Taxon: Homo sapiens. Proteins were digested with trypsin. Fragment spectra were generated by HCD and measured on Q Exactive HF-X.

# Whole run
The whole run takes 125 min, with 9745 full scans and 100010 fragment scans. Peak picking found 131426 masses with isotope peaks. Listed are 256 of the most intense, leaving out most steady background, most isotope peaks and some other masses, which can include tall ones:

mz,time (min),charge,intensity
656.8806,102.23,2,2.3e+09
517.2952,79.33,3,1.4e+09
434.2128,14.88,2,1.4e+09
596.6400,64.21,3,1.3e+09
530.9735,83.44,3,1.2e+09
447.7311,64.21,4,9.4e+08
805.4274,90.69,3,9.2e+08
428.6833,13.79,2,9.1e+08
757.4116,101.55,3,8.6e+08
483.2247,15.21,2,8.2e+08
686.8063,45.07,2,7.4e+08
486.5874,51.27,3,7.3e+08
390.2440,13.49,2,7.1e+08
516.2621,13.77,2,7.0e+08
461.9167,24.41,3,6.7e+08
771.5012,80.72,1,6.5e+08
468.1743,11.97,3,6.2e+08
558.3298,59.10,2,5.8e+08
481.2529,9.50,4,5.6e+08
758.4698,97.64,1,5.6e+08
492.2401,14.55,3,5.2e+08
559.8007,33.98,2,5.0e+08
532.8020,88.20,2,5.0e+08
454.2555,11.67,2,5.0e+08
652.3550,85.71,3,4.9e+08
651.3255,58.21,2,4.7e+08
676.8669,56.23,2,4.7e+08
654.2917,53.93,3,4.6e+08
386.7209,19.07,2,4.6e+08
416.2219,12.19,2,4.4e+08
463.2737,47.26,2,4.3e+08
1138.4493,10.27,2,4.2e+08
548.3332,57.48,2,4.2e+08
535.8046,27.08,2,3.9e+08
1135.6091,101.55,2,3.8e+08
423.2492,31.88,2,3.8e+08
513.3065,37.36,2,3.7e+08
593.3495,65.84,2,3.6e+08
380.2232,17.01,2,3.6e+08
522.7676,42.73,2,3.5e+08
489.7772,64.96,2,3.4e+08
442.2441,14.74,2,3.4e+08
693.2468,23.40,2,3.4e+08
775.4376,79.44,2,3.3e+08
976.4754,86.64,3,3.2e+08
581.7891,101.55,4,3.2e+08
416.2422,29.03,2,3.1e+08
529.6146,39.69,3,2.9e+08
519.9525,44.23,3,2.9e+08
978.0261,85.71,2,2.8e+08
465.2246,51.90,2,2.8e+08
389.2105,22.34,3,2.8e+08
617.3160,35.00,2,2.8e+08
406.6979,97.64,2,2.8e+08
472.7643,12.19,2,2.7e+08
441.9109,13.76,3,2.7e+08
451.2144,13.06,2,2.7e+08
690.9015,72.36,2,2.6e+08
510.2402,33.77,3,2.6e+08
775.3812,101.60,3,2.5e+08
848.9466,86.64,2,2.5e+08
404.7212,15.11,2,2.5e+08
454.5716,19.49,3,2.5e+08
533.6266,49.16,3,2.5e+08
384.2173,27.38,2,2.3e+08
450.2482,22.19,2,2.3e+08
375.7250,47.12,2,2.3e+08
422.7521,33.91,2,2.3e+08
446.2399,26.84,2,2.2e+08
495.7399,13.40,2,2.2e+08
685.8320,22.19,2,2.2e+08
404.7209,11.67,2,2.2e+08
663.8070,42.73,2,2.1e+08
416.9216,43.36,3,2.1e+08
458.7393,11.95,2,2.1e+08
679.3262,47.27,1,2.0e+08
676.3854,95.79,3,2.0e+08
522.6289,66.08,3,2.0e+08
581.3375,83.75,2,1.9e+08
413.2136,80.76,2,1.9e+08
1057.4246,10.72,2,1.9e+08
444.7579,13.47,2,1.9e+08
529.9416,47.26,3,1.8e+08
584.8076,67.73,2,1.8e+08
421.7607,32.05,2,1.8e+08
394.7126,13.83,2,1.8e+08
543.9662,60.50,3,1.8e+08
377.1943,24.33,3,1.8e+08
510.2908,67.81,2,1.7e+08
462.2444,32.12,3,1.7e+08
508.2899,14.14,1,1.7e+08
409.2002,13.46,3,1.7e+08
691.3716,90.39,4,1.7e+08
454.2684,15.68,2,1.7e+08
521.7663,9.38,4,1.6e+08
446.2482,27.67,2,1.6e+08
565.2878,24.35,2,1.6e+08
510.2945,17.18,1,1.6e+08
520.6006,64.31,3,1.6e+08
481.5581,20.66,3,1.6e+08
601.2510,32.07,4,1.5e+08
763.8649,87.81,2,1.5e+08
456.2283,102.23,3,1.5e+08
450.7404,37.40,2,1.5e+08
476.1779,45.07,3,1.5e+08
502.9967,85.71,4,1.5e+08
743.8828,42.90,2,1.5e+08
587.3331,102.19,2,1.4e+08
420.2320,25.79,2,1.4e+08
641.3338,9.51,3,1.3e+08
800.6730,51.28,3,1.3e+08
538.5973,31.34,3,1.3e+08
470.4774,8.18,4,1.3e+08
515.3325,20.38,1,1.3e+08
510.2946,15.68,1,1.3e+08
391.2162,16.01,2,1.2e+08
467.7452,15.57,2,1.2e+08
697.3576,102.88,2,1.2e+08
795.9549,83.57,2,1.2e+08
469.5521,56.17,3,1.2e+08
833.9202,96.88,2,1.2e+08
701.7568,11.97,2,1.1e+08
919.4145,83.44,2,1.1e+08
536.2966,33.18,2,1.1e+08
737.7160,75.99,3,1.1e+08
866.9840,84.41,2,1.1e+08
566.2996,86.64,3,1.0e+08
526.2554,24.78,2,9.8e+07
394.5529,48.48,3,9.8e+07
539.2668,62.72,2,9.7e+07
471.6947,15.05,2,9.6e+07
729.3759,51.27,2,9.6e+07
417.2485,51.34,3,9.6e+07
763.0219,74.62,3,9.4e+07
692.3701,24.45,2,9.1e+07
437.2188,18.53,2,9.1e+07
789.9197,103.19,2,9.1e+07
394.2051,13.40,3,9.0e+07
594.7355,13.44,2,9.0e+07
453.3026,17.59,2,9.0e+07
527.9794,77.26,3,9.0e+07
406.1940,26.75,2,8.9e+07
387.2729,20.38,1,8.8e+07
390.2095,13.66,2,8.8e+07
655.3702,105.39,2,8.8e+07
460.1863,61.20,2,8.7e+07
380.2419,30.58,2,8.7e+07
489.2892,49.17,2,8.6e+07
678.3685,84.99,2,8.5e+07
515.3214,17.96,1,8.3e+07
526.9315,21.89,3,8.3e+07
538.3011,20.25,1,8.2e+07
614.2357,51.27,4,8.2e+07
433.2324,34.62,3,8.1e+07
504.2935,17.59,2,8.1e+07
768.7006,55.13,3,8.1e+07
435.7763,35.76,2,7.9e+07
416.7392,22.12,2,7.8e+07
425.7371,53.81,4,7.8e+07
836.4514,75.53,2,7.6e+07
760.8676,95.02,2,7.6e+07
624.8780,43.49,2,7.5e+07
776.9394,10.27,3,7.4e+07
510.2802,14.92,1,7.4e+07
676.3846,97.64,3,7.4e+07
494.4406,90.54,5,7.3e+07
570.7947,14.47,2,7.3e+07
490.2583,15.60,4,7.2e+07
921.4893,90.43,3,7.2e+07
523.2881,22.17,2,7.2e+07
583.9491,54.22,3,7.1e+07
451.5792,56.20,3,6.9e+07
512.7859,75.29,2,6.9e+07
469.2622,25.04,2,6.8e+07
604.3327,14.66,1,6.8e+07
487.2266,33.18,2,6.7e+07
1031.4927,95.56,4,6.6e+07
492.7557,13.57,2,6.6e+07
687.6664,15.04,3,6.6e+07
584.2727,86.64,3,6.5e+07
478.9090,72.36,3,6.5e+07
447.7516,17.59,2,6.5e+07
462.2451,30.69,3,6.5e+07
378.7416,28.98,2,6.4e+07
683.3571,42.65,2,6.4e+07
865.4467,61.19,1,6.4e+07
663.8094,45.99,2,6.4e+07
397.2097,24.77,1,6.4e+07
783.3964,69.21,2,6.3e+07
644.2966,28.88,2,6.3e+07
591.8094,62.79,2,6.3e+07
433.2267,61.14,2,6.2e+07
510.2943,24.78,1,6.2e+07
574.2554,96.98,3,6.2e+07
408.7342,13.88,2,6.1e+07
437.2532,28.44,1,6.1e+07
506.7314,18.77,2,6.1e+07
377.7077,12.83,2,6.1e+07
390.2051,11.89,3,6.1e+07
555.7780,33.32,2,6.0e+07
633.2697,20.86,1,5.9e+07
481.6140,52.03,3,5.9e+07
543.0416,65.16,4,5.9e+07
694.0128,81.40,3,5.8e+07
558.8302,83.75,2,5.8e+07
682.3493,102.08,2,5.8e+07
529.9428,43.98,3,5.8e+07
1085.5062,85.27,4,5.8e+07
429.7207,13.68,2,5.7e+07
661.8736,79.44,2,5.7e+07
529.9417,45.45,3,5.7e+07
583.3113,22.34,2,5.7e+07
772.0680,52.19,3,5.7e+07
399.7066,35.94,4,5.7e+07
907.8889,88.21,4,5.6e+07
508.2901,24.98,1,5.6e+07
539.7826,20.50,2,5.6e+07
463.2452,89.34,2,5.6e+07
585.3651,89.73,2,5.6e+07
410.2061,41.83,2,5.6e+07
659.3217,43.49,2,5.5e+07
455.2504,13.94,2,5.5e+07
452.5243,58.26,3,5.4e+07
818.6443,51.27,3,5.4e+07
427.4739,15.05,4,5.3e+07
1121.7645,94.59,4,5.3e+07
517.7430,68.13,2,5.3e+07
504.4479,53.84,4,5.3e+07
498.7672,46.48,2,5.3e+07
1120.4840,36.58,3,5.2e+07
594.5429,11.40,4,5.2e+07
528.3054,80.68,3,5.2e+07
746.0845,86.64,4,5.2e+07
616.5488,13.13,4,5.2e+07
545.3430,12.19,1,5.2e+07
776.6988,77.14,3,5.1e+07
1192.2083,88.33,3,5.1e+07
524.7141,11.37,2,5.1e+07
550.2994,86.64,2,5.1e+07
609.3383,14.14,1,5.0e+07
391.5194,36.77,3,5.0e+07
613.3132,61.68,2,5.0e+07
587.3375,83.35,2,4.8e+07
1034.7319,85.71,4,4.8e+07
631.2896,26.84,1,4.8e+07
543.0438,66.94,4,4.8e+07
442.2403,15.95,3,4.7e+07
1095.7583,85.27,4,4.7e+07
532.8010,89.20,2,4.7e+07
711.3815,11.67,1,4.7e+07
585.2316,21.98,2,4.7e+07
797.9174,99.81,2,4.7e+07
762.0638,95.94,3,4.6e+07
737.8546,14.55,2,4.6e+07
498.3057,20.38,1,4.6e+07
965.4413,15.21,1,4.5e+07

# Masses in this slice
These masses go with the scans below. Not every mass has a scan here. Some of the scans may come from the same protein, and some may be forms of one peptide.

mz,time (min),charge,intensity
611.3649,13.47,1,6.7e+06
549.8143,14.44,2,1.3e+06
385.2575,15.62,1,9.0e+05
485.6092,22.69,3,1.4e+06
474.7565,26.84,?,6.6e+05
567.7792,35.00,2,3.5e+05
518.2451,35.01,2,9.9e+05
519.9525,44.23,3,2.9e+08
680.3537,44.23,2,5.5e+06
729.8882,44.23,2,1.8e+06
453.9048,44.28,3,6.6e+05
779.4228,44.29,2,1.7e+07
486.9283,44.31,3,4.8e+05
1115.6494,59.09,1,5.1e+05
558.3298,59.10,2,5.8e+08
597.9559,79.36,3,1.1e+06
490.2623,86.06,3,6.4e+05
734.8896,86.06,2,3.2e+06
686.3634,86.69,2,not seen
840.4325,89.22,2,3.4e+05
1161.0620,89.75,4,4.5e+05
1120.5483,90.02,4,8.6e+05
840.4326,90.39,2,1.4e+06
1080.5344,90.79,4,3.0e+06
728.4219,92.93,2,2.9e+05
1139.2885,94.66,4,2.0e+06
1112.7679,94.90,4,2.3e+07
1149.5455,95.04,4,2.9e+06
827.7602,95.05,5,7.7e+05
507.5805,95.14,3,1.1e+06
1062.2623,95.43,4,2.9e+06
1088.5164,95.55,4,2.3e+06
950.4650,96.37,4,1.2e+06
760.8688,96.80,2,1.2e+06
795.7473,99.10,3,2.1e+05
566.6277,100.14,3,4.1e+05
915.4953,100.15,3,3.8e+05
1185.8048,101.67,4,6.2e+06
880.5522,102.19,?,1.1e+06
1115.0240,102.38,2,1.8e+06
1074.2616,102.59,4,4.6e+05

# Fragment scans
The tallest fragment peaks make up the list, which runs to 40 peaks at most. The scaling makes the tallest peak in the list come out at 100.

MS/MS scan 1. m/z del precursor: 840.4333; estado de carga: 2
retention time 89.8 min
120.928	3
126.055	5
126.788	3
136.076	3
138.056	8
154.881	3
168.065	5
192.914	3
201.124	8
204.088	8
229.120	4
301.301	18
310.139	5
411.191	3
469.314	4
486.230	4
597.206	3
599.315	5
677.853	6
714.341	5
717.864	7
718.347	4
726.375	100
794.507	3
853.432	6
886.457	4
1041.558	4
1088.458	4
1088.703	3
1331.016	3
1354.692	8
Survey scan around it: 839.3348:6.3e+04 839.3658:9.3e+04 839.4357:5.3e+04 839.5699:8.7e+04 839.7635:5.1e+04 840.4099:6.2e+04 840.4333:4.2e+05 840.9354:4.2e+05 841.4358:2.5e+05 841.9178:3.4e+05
Ion assignments: 726.38 = y13++ | 201.12 = a2 | 1354.69 = y12 | 717.86 = y13-NH3++ | 677.85 = y12++ | 853.43 = b8 | 599.32 = y5 | 714.34 = y6 | 310.14 = int(PPD) | 486.23 = y4 | 229.12 = b2 | 1041.56 = y9 | 411.19 = int(PPDT)
Ranking: {"DLPPDTTLLDLQN[Ammonia-loss]NK": "very low", "DLPPDTTLLDLQNN[Ammonia-loss]K": "very low", "DLPPDTTLLDLQ[Ammonia-loss]NNK": "very low"}
These differ only in where the modification sits.
Source protein: Decorin (DCN, P07585), if the peptide is right

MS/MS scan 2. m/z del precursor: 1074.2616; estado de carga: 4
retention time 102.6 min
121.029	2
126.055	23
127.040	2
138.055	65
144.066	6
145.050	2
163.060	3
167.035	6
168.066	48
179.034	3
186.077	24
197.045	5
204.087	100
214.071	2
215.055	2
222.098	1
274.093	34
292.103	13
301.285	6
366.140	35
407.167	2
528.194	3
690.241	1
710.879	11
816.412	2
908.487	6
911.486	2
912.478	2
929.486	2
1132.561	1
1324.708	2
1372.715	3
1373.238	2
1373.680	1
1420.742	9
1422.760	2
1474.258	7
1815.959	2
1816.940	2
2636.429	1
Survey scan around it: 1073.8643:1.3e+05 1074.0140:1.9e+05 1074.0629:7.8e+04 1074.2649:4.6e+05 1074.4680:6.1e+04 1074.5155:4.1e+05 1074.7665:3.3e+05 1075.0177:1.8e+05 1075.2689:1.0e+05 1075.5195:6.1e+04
Ion assignments: none
Ranking: not identified

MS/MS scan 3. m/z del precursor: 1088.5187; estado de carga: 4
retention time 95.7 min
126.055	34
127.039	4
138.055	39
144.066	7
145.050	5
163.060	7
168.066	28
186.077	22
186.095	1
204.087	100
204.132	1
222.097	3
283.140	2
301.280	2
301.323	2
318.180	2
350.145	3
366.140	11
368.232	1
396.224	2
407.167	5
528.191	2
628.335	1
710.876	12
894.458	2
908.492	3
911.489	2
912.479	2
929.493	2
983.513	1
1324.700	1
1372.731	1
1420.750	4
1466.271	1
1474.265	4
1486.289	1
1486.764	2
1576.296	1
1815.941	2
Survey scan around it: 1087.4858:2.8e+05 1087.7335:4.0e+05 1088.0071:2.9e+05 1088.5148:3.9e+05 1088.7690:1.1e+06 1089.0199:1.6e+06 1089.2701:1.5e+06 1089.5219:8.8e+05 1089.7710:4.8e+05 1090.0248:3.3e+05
Ion assignments: none
Ranking: no confident match

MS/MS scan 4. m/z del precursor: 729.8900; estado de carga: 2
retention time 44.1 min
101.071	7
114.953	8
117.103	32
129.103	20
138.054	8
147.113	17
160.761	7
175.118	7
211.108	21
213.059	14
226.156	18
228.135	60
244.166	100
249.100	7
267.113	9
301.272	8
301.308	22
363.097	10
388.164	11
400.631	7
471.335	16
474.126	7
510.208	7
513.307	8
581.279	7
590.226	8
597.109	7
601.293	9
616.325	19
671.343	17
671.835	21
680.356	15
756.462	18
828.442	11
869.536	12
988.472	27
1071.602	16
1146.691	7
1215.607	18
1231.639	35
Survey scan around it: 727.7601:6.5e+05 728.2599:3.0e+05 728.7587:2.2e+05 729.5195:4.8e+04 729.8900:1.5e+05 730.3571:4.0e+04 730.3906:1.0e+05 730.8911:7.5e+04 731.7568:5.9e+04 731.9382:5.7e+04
Ion assignments: 244.17 = y2 | 228.14 = b2 | 1231.64 = y11 | 211.11 = b2-NH3 | 671.84 = y12-NH3++ | 129.10 = y1-H2O | 616.33 = y11++ | 756.46 = y7 | 226.16 = y2-H2O | 1215.61 = b11 | 147.11 = y1 | 671.34 = y12-H2O++ | 471.34 = y4 | 1071.60 = y10 | 680.36 = y12++ | 388.16 = b3 | 363.10 = int(C[Carbamidomethyl]SD) | 590.23 = b5 | 101.07 = imm Q
Ranking: {"VQC[Carbamidomethyl]SDLGLDKVPK": "very high"}
Source protein: Decorin (DCN, P07585)

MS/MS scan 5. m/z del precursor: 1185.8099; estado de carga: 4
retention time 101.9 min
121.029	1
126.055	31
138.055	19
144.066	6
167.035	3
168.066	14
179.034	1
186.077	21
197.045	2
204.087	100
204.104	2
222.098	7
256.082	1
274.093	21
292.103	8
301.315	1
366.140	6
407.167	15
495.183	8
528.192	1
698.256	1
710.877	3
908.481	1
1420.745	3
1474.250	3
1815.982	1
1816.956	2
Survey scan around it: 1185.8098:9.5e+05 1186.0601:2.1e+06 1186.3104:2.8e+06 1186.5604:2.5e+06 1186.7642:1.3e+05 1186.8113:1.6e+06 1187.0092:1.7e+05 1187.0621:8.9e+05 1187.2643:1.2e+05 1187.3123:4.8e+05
Ion assignments: none
Ranking: no confident match

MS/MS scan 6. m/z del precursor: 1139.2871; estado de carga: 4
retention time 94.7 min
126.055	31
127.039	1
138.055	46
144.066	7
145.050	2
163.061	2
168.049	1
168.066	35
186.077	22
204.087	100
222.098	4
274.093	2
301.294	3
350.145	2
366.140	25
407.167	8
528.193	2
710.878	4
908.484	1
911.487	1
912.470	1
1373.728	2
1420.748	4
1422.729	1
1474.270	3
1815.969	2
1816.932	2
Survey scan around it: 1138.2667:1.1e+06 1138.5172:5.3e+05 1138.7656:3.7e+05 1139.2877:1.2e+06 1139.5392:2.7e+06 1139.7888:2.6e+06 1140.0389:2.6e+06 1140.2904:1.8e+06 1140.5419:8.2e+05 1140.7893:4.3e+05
Ion assignments: none
Ranking: unknown

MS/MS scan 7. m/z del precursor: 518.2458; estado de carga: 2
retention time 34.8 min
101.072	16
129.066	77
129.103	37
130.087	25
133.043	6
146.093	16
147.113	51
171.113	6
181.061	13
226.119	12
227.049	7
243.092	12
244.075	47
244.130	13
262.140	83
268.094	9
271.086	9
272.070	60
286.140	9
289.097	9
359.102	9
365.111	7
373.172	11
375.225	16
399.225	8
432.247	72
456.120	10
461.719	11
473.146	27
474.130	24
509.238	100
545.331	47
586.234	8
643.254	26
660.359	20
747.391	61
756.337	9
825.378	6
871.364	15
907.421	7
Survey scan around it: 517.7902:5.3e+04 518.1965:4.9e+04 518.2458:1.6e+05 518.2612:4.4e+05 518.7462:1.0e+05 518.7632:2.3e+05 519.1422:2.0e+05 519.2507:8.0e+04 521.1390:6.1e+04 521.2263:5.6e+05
Ion assignments: 509.24 = precursor-H2O++ | 262.14 = y2 | 432.25 = y4 | 747.39 = y7 | 272.07 = b2-NH3 | 147.11 = y1 | 545.33 = y5 | 129.10 = y1-H2O | 473.15 = b4-H2O | 643.25 = b6-H2O | 130.09 = y1-NH3 | 474.13 = b4-NH3 | 660.36 = y6 | 101.07 = a1 | 375.23 = y3 | 871.36 = b8-H2O | 244.13 = y2-H2O | 373.17 = int(SDLG) | 271.09 = b2-H2O | 756.34 = b7-H2O | 286.14 = int(DLG) | 289.10 = b2 | 359.10 = b3-NH3 | 399.23 = int(DLGL) | 586.23 = b5-H2O | 907.42 = y8 | 133.04 = imm C(cam) | 171.11 = int(LG)
Ranking: {"QC[Carbamidomethyl]SDLGLDK": "very high"}
Source protein: Decorin (DCN, P07585)

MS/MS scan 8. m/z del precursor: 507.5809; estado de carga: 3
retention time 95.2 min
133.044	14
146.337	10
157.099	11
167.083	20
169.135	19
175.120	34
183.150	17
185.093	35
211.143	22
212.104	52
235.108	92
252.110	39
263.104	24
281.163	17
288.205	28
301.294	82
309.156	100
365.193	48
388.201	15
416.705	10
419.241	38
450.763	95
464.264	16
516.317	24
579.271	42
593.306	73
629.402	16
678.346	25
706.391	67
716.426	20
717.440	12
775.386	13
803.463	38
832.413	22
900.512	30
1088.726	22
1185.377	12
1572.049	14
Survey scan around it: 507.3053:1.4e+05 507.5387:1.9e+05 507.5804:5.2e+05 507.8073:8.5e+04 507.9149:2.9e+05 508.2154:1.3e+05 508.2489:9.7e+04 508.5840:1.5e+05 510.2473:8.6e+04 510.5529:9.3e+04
Ion assignments: 235.11 = a2 | 579.27 = y4 | 419.24 = y3 | 175.12 = y1 | 678.35 = y5 | 263.10 = b2 | 832.41 = y7 | 388.20 = y6++ | 133.04 = imm C(cam) | 775.39 = y6 | 416.71 = y7++
Ranking: {"DFEPSLGPVC[Carbamidomethyl]PFR": "very high"}
Source protein: Decorin (DCN, P07585)

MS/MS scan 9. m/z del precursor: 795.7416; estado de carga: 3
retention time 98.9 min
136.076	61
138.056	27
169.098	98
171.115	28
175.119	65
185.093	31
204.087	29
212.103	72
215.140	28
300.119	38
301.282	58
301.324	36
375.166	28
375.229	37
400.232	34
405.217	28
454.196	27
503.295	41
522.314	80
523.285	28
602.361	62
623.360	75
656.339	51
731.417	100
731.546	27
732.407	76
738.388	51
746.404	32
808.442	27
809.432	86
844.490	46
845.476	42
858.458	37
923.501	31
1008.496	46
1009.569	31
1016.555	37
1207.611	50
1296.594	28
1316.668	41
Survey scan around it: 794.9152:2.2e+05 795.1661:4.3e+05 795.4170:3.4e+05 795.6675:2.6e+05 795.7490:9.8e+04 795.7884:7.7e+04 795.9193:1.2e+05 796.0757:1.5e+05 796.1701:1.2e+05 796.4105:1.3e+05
Ion assignments: 809.43 = y7 | 522.31 = y4 | 623.36 = y5 | 175.12 = y1 | 738.39 = y6 | 1296.59 = y12 | 171.12 = b2 | 405.22 = y7++
Ranking: {"LGLSFNSISAVDN[Deamidated]GSLAN[Deamidated]TPHLR": "low", "LGLSFN[Deamidated]SISAVDNGSLAN[Deamidated]TPHLR": "very low"}
These differ only in where the modification sits.
Source protein: Decorin (DCN, P07585), if the peptide is right

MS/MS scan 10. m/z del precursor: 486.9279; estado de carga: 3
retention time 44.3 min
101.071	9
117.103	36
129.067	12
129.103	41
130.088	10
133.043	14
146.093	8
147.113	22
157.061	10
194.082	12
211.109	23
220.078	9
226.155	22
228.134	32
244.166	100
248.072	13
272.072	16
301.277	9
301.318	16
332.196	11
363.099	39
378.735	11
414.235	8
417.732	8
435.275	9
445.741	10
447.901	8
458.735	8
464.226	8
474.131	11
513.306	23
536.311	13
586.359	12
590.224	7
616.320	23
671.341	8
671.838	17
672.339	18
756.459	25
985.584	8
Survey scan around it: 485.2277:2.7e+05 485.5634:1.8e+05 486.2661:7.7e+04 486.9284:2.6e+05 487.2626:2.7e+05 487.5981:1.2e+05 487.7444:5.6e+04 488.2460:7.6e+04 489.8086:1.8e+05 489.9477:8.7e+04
Same neutral mass as scan 4, at another charge and at about the same time. The peaks in common include that scan's b2, b5, y1, y2, y7 and y11++.
Ion assignments: 244.17 = y2 | 129.10 = y1-H2O | 363.10 = int(C[Carbamidomethyl]SD) | 228.13 = b2 | 756.46 = y7 | 616.32 = y11++ | 211.11 = b2-NH3 | 226.16 = y2-H2O | 147.11 = y1 | 672.34 = y12-NH3++ isotope | 671.84 = y12-NH3++ | 133.04 = imm C(cam) | 248.07 = int(C[Carbamidomethyl]S) | 536.31 = y10++ | 586.36 = y5 | 378.74 = y7++ | 130.09 = y1-NH3 | 220.08 = int(C[Carbamidomethyl]S-CO) | 435.28 = y8++ | 101.07 = imm Q | 414.24 = int(GLDK) | 671.34 = y12-H2O++ | 590.22 = b5
Ranking: {"VQC[Carbamidomethyl]SDLGLDKVPK": "very high"}
Source protein: Decorin (DCN, P07585)

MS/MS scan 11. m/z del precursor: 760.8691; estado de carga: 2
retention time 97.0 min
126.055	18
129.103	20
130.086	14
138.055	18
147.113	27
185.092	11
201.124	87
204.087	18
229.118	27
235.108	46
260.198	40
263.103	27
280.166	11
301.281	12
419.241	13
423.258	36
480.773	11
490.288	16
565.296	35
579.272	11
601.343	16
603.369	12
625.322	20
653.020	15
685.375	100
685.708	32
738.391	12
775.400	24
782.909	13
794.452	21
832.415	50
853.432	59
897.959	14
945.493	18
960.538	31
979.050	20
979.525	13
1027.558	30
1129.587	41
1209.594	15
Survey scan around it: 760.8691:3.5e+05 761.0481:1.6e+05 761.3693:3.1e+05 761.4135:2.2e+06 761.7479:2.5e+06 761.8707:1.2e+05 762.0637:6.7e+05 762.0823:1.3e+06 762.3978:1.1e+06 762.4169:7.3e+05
Same neutral mass as scan 8, in a different charge state, but 2 min later. Recurring here: that scan's b2, y3, y4, y6 and y7.
Ion assignments: 832.42 = y7 | 235.11 = a2 | 1129.59 = y10 | 565.30 = y10++ | 263.10 = b2 | 775.40 = y6 | 945.49 = y8 | 419.24 = y3 | 579.27 = y4
Ranking: {"DFEPSLGPVC[Carbamidomethyl]PFR": "very high"}
Source protein: Decorin (DCN, P07585)

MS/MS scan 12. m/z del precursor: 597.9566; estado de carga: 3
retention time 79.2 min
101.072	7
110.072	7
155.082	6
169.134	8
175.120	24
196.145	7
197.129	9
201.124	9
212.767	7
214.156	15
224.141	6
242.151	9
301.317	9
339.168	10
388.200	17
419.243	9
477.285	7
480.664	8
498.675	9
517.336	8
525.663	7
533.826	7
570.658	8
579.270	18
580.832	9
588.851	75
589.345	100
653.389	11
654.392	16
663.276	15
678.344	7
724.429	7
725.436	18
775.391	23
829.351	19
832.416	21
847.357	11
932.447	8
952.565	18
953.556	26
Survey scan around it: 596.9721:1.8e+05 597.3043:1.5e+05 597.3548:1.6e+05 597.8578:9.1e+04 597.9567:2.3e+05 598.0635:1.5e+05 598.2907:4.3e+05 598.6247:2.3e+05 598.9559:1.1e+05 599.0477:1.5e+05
Relative to scan 11, the neutral mass is about 271.12 Da heavier. Recurring here: scan 11's y3, y4, y6 and y7.
Ion assignments: 175.12 = y1 | 775.39 = y6 | 832.42 = y7 | 829.35 = b7-H2O | 579.27 = y4 | 388.20 = y6++ | 663.28 = b5 | 847.36 = b7 | 419.24 = y3 | 678.34 = y5
Ranking: {"DRDFEPSLGPVC[Carbamidomethyl]PFR": "very high"}
Source protein: Decorin (DCN, P07585)

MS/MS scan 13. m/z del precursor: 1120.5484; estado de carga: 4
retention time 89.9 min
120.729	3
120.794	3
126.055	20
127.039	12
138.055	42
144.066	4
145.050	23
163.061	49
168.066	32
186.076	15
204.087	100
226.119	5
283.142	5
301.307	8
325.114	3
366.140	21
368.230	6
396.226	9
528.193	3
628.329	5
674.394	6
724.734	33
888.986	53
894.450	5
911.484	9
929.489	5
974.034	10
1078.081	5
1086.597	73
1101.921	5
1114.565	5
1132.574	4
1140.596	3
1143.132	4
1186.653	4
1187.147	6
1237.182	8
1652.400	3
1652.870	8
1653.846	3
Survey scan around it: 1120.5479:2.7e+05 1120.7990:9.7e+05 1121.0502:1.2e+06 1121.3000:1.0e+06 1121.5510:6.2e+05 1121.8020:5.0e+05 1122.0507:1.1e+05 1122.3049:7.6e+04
Ion assignments: none
Ranking: unassigned

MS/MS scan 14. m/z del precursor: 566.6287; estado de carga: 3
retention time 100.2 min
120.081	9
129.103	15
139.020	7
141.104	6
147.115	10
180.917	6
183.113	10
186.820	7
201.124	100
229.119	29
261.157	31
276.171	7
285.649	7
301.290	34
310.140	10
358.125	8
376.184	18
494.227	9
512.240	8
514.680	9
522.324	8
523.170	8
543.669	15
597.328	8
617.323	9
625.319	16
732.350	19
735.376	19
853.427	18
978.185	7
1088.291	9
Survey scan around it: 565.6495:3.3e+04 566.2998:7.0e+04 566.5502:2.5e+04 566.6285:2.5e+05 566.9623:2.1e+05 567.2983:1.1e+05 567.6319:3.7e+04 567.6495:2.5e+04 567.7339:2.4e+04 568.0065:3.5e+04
Ion assignments: 201.12 = a2 | 261.16 = y2 | 229.12 = b2 | 732.35 = y6 | 735.38 = y13++ | 853.43 = b8 | 376.18 = y3 | 625.32 = int(PPDTTL) | 129.10 = y1-H2O | 310.14 = int(PPD) | 147.12 = y1 | 617.32 = y5
Ranking: {"DLPPDTTLLDLQN[Deamidated]NK": "high", "DLPPDTTLLDLQNN[Deamidated]K": "very low"}
These differ only in where the modification sits.
Source protein: Decorin (DCN, P07585)

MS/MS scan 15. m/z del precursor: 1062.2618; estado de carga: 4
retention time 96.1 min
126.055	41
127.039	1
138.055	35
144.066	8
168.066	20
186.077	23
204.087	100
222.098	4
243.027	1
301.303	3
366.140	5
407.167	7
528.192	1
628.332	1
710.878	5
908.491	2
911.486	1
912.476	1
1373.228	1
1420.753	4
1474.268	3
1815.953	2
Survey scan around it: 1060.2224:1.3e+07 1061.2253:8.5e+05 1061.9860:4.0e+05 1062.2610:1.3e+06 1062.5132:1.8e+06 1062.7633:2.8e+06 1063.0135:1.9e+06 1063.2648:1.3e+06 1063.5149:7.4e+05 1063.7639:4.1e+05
Ion assignments: none
Ranking: no confident match

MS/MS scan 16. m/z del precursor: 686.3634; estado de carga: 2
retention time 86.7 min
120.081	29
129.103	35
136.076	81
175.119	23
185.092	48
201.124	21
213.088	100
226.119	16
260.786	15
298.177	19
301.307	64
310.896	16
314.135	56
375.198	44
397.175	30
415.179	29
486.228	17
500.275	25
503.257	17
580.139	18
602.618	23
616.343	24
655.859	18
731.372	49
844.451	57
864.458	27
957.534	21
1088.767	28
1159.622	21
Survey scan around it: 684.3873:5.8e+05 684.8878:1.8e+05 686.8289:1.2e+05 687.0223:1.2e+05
Ion assignments: 213.09 = b2 | 844.45 = y7 | 314.14 = b3 | 731.37 = y6 | 185.09 = a2 | 375.20 = y3 | 129.10 = y1-H2O | 397.18 = b4-H2O | 415.18 = b4 | 616.34 = y5 | 1159.62 = y10 | 957.53 = y8 | 486.23 = y4-NH3 | 503.26 = y4
Ranking: {"PDTTLLDLQNNK": "very high"}
Source protein: Decorin (DCN, P07585)

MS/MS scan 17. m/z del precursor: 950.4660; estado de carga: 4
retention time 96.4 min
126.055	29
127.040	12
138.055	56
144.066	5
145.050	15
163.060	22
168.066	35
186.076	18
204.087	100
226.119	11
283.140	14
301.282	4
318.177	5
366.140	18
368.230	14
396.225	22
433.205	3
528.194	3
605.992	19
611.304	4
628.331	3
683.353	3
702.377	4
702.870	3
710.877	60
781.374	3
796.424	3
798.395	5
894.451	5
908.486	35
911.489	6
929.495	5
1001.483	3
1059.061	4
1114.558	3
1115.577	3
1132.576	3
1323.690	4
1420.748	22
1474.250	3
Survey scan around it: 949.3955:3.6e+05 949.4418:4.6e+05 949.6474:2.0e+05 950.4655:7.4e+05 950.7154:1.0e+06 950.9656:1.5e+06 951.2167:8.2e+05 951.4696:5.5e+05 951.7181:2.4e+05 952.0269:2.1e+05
Ion assignments: none
Ranking: no peptide assigned

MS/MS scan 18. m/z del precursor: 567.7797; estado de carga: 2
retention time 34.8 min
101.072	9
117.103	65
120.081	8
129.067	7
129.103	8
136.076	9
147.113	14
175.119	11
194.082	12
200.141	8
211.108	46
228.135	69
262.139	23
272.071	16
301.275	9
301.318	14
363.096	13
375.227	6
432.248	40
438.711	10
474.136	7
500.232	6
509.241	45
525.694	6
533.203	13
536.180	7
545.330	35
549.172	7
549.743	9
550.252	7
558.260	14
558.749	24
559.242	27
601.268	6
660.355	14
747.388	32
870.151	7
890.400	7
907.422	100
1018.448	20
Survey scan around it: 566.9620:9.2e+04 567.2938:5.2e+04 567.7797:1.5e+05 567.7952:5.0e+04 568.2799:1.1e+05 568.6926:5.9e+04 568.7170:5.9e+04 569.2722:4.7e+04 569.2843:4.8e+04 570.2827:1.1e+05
Compared with scan 7, this peptide measures about 99.07 Da heavier. The two peak together, so the shorter may have broken off the longer in the ion source. Recurring here: that scan's y1, y2, y3, y4, y5, y6, y7 and y8.
Ion assignments: 907.42 = y8 | 228.14 = b2 | 211.11 = b2-NH3 | 509.24 = y9-H2O++ | 432.25 = y4 | 545.33 = y5 | 747.39 = y7 | 262.14 = y2 | 1018.45 = y9-NH3 | 660.36 = y6 | 147.11 = y1 | 363.10 = int(C[Carbamidomethyl]SD) | 101.07 = imm Q | 129.10 = y1-H2O | 200.14 = a2 | 890.40 = y8-NH3 | 375.23 = y3
Ranking: {"VQC[Carbamidomethyl]SDLGLDK": "very high"}
Source protein: Decorin (DCN, P07585)

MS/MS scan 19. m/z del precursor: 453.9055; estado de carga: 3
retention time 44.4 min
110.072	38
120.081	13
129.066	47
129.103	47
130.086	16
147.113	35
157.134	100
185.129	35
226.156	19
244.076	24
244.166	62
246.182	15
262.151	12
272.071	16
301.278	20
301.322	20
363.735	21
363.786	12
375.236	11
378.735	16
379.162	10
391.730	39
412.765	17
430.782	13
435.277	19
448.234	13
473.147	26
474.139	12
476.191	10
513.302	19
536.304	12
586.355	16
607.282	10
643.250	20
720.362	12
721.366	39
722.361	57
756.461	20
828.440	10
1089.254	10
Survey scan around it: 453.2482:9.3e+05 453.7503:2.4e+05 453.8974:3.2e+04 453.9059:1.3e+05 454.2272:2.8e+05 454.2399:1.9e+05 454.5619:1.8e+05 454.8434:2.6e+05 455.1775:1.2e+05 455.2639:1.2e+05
Against scan 10, this peptide measures about 99.07 Da lighter. The two peak together, so the shorter may have broken off the longer in the ion source. The peaks in common include that scan's y1, y2, y5, y7, y7++, y8++ and y10++.
Ion assignments: 244.17 = y2 | 129.10 = y1-H2O | 147.11 = y1 | 473.15 = b4-H2O | 756.46 = y7 | 643.25 = b6-H2O | 226.16 = y2-H2O | 435.28 = y8++ | 272.07 = b2-NH3 | 378.74 = y7++ | 586.36 = y5 | 130.09 = y1-NH3 | 536.30 = y10++
Ranking: {"QC[Carbamidomethyl]SDLGLDKVPK": "very high"}
Source protein: Decorin (DCN, P07585)

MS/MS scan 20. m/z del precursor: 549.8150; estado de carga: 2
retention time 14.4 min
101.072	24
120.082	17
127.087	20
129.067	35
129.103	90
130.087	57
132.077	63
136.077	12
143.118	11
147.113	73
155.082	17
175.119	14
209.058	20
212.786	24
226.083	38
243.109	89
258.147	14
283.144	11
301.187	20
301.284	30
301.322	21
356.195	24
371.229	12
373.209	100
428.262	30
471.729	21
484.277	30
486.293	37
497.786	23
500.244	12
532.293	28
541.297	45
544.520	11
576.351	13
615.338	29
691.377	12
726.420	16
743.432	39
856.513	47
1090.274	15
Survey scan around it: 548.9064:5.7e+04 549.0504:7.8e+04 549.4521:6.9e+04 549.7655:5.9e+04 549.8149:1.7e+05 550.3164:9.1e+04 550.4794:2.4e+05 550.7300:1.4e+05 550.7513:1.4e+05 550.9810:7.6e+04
Ion assignments: 373.21 = y3 | 129.10 = y1-H2O | 243.11 = b2 | 147.11 = y1 | 130.09 = y1-NH3 | 856.51 = y7 | 541.30 = precursor-NH3++ | 743.43 = y6 | 226.08 = b2-NH3 | 486.29 = y4 | 484.28 = y8-NH3++ | 615.34 = y5 | 101.07 = imm Q | 356.20 = b3 | 726.42 = b6 | 258.15 = y2-H2O | 371.23 = int(LKE)
Ranking: {"NQLKELPEK": "very high"}
Source protein: Decorin (DCN, P07585)

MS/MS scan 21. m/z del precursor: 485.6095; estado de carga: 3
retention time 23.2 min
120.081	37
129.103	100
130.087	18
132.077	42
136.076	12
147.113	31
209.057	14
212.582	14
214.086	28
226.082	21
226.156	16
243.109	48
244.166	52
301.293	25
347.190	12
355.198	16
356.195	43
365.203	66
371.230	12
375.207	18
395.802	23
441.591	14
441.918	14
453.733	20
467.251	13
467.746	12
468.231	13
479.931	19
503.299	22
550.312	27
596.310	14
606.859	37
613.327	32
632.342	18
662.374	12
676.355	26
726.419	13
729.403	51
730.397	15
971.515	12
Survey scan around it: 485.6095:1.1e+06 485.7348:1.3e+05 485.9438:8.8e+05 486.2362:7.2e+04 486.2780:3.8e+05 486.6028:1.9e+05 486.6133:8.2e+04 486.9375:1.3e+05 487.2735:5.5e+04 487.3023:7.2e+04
Relative to scan 20, the neutral mass is about 356.19 Da heavier. Recurring here: scan 20's b2, b3, b6 and y1. Moved by the same mass: that scan's y3 to 729.40 (y6 here), y5 to 971.52 (y8 here).
Ion assignments: 129.10 = y1-H2O | 365.20 = y6++ | 244.17 = y2 | 729.40 = y6 | 243.11 = b2 | 356.20 = b3 | 606.86 = y10++ | 613.33 = b5 | 147.11 = y1 | 550.31 = y9++ | 503.30 = y4 | 226.08 = b2-NH3 | 479.93 = precursor-NH3+++ | 375.21 = y3 | 632.34 = y5 | 130.09 = y1-NH3 | 226.16 = y2-H2O | 355.20 = b6-NH3++ | 596.31 = b5-NH3 | 726.42 = b6 | 662.37 = y11-NH3++ | 467.75 = b8-H2O++ | 371.23 = int(LKE) | 971.52 = y8
Ranking: {"NQLKELPEKMPK": "very high"}
Source protein: Decorin (DCN, P07585)

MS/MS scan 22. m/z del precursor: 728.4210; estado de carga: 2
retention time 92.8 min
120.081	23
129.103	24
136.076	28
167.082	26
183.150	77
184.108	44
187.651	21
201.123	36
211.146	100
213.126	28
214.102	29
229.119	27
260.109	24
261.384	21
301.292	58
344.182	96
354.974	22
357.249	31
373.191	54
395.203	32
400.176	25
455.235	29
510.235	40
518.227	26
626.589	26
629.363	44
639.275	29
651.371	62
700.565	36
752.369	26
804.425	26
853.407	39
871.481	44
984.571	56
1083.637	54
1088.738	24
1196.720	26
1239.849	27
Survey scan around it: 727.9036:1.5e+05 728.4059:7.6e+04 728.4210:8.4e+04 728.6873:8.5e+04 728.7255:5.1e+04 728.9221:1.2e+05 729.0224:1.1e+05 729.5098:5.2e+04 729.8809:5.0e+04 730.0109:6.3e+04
Ion assignments: 984.57 = y9 | 1083.64 = y10 | 373.19 = b3 | 871.48 = y8 | 629.36 = y6 | 357.25 = y3 | 455.24 = b4-NH3 | 1196.72 = y11 | 129.10 = y1-H2O | 260.11 = b2
Ranking: {"QMIVIELGTNPLK": "very high"}
Source protein: Decorin (DCN, P07585)

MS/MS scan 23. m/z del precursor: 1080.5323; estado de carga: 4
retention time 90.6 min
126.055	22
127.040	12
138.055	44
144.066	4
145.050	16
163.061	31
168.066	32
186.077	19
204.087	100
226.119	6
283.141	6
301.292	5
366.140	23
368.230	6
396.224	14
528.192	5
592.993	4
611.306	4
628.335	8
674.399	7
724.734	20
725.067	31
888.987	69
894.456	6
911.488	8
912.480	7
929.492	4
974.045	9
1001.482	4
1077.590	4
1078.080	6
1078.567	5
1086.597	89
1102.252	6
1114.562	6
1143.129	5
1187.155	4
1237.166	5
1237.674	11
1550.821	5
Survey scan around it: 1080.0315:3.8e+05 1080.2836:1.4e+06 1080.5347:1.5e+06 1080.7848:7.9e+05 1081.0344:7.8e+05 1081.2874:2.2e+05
Ion assignments: none
Ranking: no reliable match

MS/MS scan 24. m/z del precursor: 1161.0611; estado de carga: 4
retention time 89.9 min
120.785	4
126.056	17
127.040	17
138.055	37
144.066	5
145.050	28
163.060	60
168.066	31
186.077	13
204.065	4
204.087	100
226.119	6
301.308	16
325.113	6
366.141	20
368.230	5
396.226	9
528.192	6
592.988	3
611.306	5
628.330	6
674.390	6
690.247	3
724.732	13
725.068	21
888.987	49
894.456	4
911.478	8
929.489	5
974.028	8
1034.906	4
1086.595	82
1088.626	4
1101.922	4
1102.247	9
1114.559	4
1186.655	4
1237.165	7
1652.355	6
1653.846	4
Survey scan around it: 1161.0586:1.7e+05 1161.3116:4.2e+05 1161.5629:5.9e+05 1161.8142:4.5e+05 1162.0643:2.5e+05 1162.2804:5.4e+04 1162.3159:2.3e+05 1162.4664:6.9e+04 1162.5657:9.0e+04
Ion assignments: none
Ranking: none found

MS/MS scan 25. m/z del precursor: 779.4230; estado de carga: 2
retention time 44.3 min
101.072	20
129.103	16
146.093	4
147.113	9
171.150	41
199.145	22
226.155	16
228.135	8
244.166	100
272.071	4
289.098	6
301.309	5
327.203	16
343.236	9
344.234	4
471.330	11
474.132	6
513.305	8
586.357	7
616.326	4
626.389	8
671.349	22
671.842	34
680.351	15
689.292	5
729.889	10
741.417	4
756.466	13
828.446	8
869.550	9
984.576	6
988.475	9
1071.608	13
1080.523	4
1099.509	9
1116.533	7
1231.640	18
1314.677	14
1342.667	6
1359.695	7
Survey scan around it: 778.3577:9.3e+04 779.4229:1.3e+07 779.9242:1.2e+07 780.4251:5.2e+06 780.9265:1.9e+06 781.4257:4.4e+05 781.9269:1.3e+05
Relative to scan 4, the neutral mass is about 99.07 Da heavier. Recurring here: scan 4's y1, y2, y4, y7, y10, y11, y11++ and y12++. Moved by the same mass: that scan's b2 to 327.20 (b3 here), b5 to 689.29 (b6 here), b11 to 1314.68 (b12 here).
Ion assignments: 244.17 = y2 | 171.15 = a2 | 671.84 = y12-NH3++ | 199.15 = b2 | 671.35 = y12-H2O++ | 101.07 = imm Q | 1231.64 = y11 | 327.20 = b3 | 129.10 = y1-H2O | 226.16 = y2-H2O | 680.35 = y12++ | 1314.68 = b12 | 756.47 = y7 | 1071.61 = y10 | 471.33 = y4 | 729.89 = y13++ | 869.55 = y8 | 147.11 = y1 | 343.24 = y3 | 228.14 = int(VQ) | 1359.70 = y12 | 586.36 = y5 | 289.10 = int(QC[Carbamidomethyl]) | 1342.67 = y12-NH3 | 984.58 = y9 | 689.29 = b6 | 616.33 = y11++
Ranking: {"VVQC[Carbamidomethyl]SDLGLDKVPK": "very high"}
Source protein: Decorin (DCN, P07585)

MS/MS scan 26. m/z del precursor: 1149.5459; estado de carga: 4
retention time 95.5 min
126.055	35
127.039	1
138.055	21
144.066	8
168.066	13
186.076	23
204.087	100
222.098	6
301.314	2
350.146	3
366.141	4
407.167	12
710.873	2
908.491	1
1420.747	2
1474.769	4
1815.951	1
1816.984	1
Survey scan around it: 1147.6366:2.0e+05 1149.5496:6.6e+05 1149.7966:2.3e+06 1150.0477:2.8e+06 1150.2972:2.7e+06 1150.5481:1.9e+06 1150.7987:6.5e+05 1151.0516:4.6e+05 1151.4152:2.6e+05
Ion assignments: none
Ranking: unidentified

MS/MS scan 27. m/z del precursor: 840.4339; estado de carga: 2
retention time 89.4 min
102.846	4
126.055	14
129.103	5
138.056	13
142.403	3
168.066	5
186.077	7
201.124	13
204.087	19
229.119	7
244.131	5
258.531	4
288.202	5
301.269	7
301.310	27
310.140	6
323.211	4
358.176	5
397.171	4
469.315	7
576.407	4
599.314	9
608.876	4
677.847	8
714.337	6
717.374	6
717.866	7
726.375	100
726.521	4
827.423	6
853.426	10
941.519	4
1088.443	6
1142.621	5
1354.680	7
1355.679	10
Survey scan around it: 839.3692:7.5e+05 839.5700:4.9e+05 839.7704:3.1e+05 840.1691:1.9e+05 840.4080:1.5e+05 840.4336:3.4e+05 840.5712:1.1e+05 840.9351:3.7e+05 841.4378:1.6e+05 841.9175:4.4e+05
Against scan 14, this peptide measures about 18.01 Da lighter. Shared peaks include that scan's b2 and b8. Moved by the same mass, divided by the ion's charge: scan 14's y3 to 358.18, y5 to 599.31, y6 to 714.34, y13++ to 726.38.
Ion assignments: 726.38 = y13++ | 201.12 = a2 | 1355.68 = y12 isotope | 853.43 = b8 | 599.31 = y5 | 677.85 = y12++ | 1354.68 = y12 | 717.87 = y13-NH3++ | 229.12 = b2 | 714.34 = y6 | 310.14 = int(PPD) | 827.42 = y7 | 717.37 = y13-H2O++ | 244.13 = y2 | 1142.62 = y10 | 129.10 = y1-H2O | 358.18 = y3
Ranking: {"DLPPDTTLLDLQNN[Ammonia-loss]K": "low", "DLPPDTTLLDLQN[Ammonia-loss]NK": "very low"}
These differ only in where the modification sits.
Source protein: Decorin (DCN, P07585), if the peptide is right

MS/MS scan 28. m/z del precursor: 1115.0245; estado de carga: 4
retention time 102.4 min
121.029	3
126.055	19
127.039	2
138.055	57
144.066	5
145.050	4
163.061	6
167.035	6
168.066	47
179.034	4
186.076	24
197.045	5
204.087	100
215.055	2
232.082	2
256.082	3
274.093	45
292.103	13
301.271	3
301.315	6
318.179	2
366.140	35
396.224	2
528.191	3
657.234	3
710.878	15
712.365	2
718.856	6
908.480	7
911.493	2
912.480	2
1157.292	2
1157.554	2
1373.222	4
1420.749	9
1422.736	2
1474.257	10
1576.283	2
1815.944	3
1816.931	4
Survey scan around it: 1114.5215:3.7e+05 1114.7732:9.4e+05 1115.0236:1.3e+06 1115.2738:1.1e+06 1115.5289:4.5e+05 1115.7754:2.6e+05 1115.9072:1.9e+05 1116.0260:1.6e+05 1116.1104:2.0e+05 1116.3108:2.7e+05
Ion assignments: none
Ranking: not identified

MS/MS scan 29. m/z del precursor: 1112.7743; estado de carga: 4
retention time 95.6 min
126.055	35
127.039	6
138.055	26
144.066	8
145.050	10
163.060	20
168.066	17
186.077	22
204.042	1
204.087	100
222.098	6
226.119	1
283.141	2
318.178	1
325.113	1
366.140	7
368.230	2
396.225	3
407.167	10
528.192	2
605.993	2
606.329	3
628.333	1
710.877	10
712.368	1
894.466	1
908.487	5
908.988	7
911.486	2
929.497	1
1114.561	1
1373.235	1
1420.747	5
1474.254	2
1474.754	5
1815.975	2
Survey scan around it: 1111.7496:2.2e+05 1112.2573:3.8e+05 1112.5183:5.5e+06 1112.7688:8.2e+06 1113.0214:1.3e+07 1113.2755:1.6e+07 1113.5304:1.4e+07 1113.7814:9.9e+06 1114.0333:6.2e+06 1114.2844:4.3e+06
Ion assignments: none
Ranking: unidentified

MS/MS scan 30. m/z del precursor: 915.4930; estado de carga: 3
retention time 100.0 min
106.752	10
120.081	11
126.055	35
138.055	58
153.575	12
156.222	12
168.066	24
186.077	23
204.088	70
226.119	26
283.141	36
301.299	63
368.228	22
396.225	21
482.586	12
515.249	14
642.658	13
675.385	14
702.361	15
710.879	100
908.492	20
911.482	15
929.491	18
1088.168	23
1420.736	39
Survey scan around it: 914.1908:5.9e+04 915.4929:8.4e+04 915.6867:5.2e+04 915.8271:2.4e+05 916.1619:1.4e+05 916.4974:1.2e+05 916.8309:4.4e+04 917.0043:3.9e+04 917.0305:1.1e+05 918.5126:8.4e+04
Ion assignments: 710.88 = y13++ | 1420.74 = y13 | 283.14 = int(PQG) | 396.23 = int(IPQG) | 908.49 = y17++ | 929.49 = b9 | 911.48 = b9-H2O | 702.36 = y13-NH3++ | 515.25 = b5
Ranking: {"IADTNITSIPQGLPPSLTELHLDGNK": "low"}
Source protein: Decorin (DCN, P07585), if the peptide is right

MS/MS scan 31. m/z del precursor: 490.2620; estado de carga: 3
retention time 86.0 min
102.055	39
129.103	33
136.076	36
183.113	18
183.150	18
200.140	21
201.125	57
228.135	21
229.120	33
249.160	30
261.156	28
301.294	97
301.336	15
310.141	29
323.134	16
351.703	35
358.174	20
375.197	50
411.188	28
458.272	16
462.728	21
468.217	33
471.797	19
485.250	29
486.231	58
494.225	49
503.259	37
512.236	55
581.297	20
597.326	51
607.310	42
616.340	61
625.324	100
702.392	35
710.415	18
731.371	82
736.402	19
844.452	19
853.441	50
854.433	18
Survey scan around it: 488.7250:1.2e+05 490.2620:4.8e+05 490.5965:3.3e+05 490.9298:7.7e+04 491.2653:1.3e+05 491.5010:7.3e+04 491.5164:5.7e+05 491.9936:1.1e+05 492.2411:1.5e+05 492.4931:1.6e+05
Relative to scan 16, this peptide measures about 97.05 Da heavier. The peaks in common include that scan's y3, y4, y5, y6 and y7. Shifted by that mass: scan 16's b2 to 310.14 (b3 here), b3 to 411.19 (b4 here), b4 to 512.24 (b5 here).
Ion assignments: 625.32 = b6 | 731.37 = y6 | 616.34 = y5 | 486.23 = y4-NH3 | 201.13 = int(LD-CO) | 512.24 = b5 | 597.33 = a6 | 853.44 = b8 | 375.20 = y3 | 494.23 = b5-H2O | 607.31 = b6-H2O | 503.26 = y4 | 129.10 = y1-H2O | 229.12 = int(LD) | 485.25 = y4-H2O | 310.14 = b3 | 411.19 = b4 | 261.16 = y2 | 358.17 = y3-NH3 | 844.45 = y7
Ranking: {"PPDTTLLDLQNNK": "very high"}
Source protein: Decorin (DCN, P07585)

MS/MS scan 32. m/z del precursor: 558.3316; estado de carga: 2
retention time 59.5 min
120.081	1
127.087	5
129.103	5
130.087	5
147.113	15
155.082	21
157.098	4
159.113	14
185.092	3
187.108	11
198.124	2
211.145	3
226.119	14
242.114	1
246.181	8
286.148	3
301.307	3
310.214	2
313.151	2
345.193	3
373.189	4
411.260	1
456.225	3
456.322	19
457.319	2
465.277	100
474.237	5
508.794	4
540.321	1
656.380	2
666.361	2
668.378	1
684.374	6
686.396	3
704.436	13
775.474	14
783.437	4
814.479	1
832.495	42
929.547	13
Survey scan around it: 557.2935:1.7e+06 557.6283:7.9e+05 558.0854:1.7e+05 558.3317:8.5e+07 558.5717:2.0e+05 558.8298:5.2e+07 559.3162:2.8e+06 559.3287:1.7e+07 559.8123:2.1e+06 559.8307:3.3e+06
Ion assignments: 465.28 = y9++ | 832.50 = y8 | 155.08 = int(PG) | 456.32 = y4 | 147.11 = y1 | 775.47 = y7 | 159.11 = a2 | 226.12 = int(PGA) | 704.44 = y6 | 929.55 = y9 | 187.11 = b2 | 246.18 = y2 | 474.24 = int(PGAFT) | 130.09 = y1-NH3 | 129.10 = y1-H2O | 127.09 = int(PG-CO) | 508.79 = y10++ | 157.10 = int(SP-CO) | 373.19 = int(PGAF) | 211.15 = int(PL) | 185.09 = int(SP) | 310.21 = int(PLV) | 313.15 = int(SPGA) | 411.26 = int(TPLV) | 242.11 = int(SPG) | 814.48 = y8-H2O | 120.08 = imm F
Ranking: {"VSPGAFTPLVK": "very high"}
Source protein: Decorin (DCN, P07585)

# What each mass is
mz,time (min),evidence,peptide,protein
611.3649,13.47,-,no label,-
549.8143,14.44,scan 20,NQLKELPEK,DCN
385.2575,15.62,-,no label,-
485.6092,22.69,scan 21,NQLKELPEKMPK,DCN
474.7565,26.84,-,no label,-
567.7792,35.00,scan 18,VQC[Carbamidomethyl]SDLGLDK,DCN
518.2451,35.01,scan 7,QC[Carbamidomethyl]SDLGLDK,DCN
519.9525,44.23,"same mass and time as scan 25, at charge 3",VVQC[Carbamidomethyl]SDLGLDKVPK,DCN
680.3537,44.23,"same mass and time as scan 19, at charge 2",QC[Carbamidomethyl]SDLGLDKVPK,DCN
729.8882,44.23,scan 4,VQC[Carbamidomethyl]SDLGLDKVPK,DCN
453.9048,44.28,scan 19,QC[Carbamidomethyl]SDLGLDKVPK,DCN
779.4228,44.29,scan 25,VVQC[Carbamidomethyl]SDLGLDKVPK,DCN
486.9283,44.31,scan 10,VQC[Carbamidomethyl]SDLGLDKVPK,DCN
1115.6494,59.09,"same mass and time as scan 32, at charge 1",VSPGAFTPLVK,DCN
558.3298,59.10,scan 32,VSPGAFTPLVK,DCN
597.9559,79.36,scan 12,DRDFEPSLGPVC[Carbamidomethyl]PFR,DCN
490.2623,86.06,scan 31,PPDTTLLDLQNNK,DCN
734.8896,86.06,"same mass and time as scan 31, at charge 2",PPDTTLLDLQNNK,DCN
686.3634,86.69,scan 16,PDTTLLDLQNNK,DCN
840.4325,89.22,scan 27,DLPPDTTLLDLQNN[Ammonia-loss]K (uncertain),"DCN, if the peptide is right"
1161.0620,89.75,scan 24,no label,-
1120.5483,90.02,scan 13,no label,-
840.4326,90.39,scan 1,DLPPDTTLLDLQN[Ammonia-loss]NK (only a guess),"DCN, if the peptide is right"
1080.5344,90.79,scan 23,no label,-
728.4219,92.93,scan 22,QMIVIELGTNPLK,DCN
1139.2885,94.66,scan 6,no label,-
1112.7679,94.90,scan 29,no label,-
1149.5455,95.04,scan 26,no label,-
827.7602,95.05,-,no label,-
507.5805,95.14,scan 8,DFEPSLGPVC[Carbamidomethyl]PFR,DCN
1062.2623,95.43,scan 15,no label,-
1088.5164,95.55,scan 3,no label,-
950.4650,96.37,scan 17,no label,-
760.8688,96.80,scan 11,DFEPSLGPVC[Carbamidomethyl]PFR,DCN
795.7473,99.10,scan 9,LGLSFNSISAVDN[Deamidated]GSLAN[Deamidated]TPHLR (only a guess),"DCN, if the peptide is right"
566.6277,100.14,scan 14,DLPPDTTLLDLQN[Deamidated]NK (site uncertain),DCN
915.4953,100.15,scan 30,IADTNITSIPQGLPPSLTELHLDGNK (uncertain),"DCN, if the peptide is right"
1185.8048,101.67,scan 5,no label,-
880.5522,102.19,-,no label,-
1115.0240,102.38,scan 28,no label,-
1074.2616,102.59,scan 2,no label,-

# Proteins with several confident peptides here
- Scans 4, 7, 8, 10, 11, 12, 14, 16, 18, 19, 20, 21, 22, 25, 31 and 32: 14 peptides of Decorin (DCN, P07585). These scans cover residues 43-57, 64-92, 120-130, 139-150 and 175-187 of its 359 residues. Scans 1, 9, 27 and 30 may belong here too.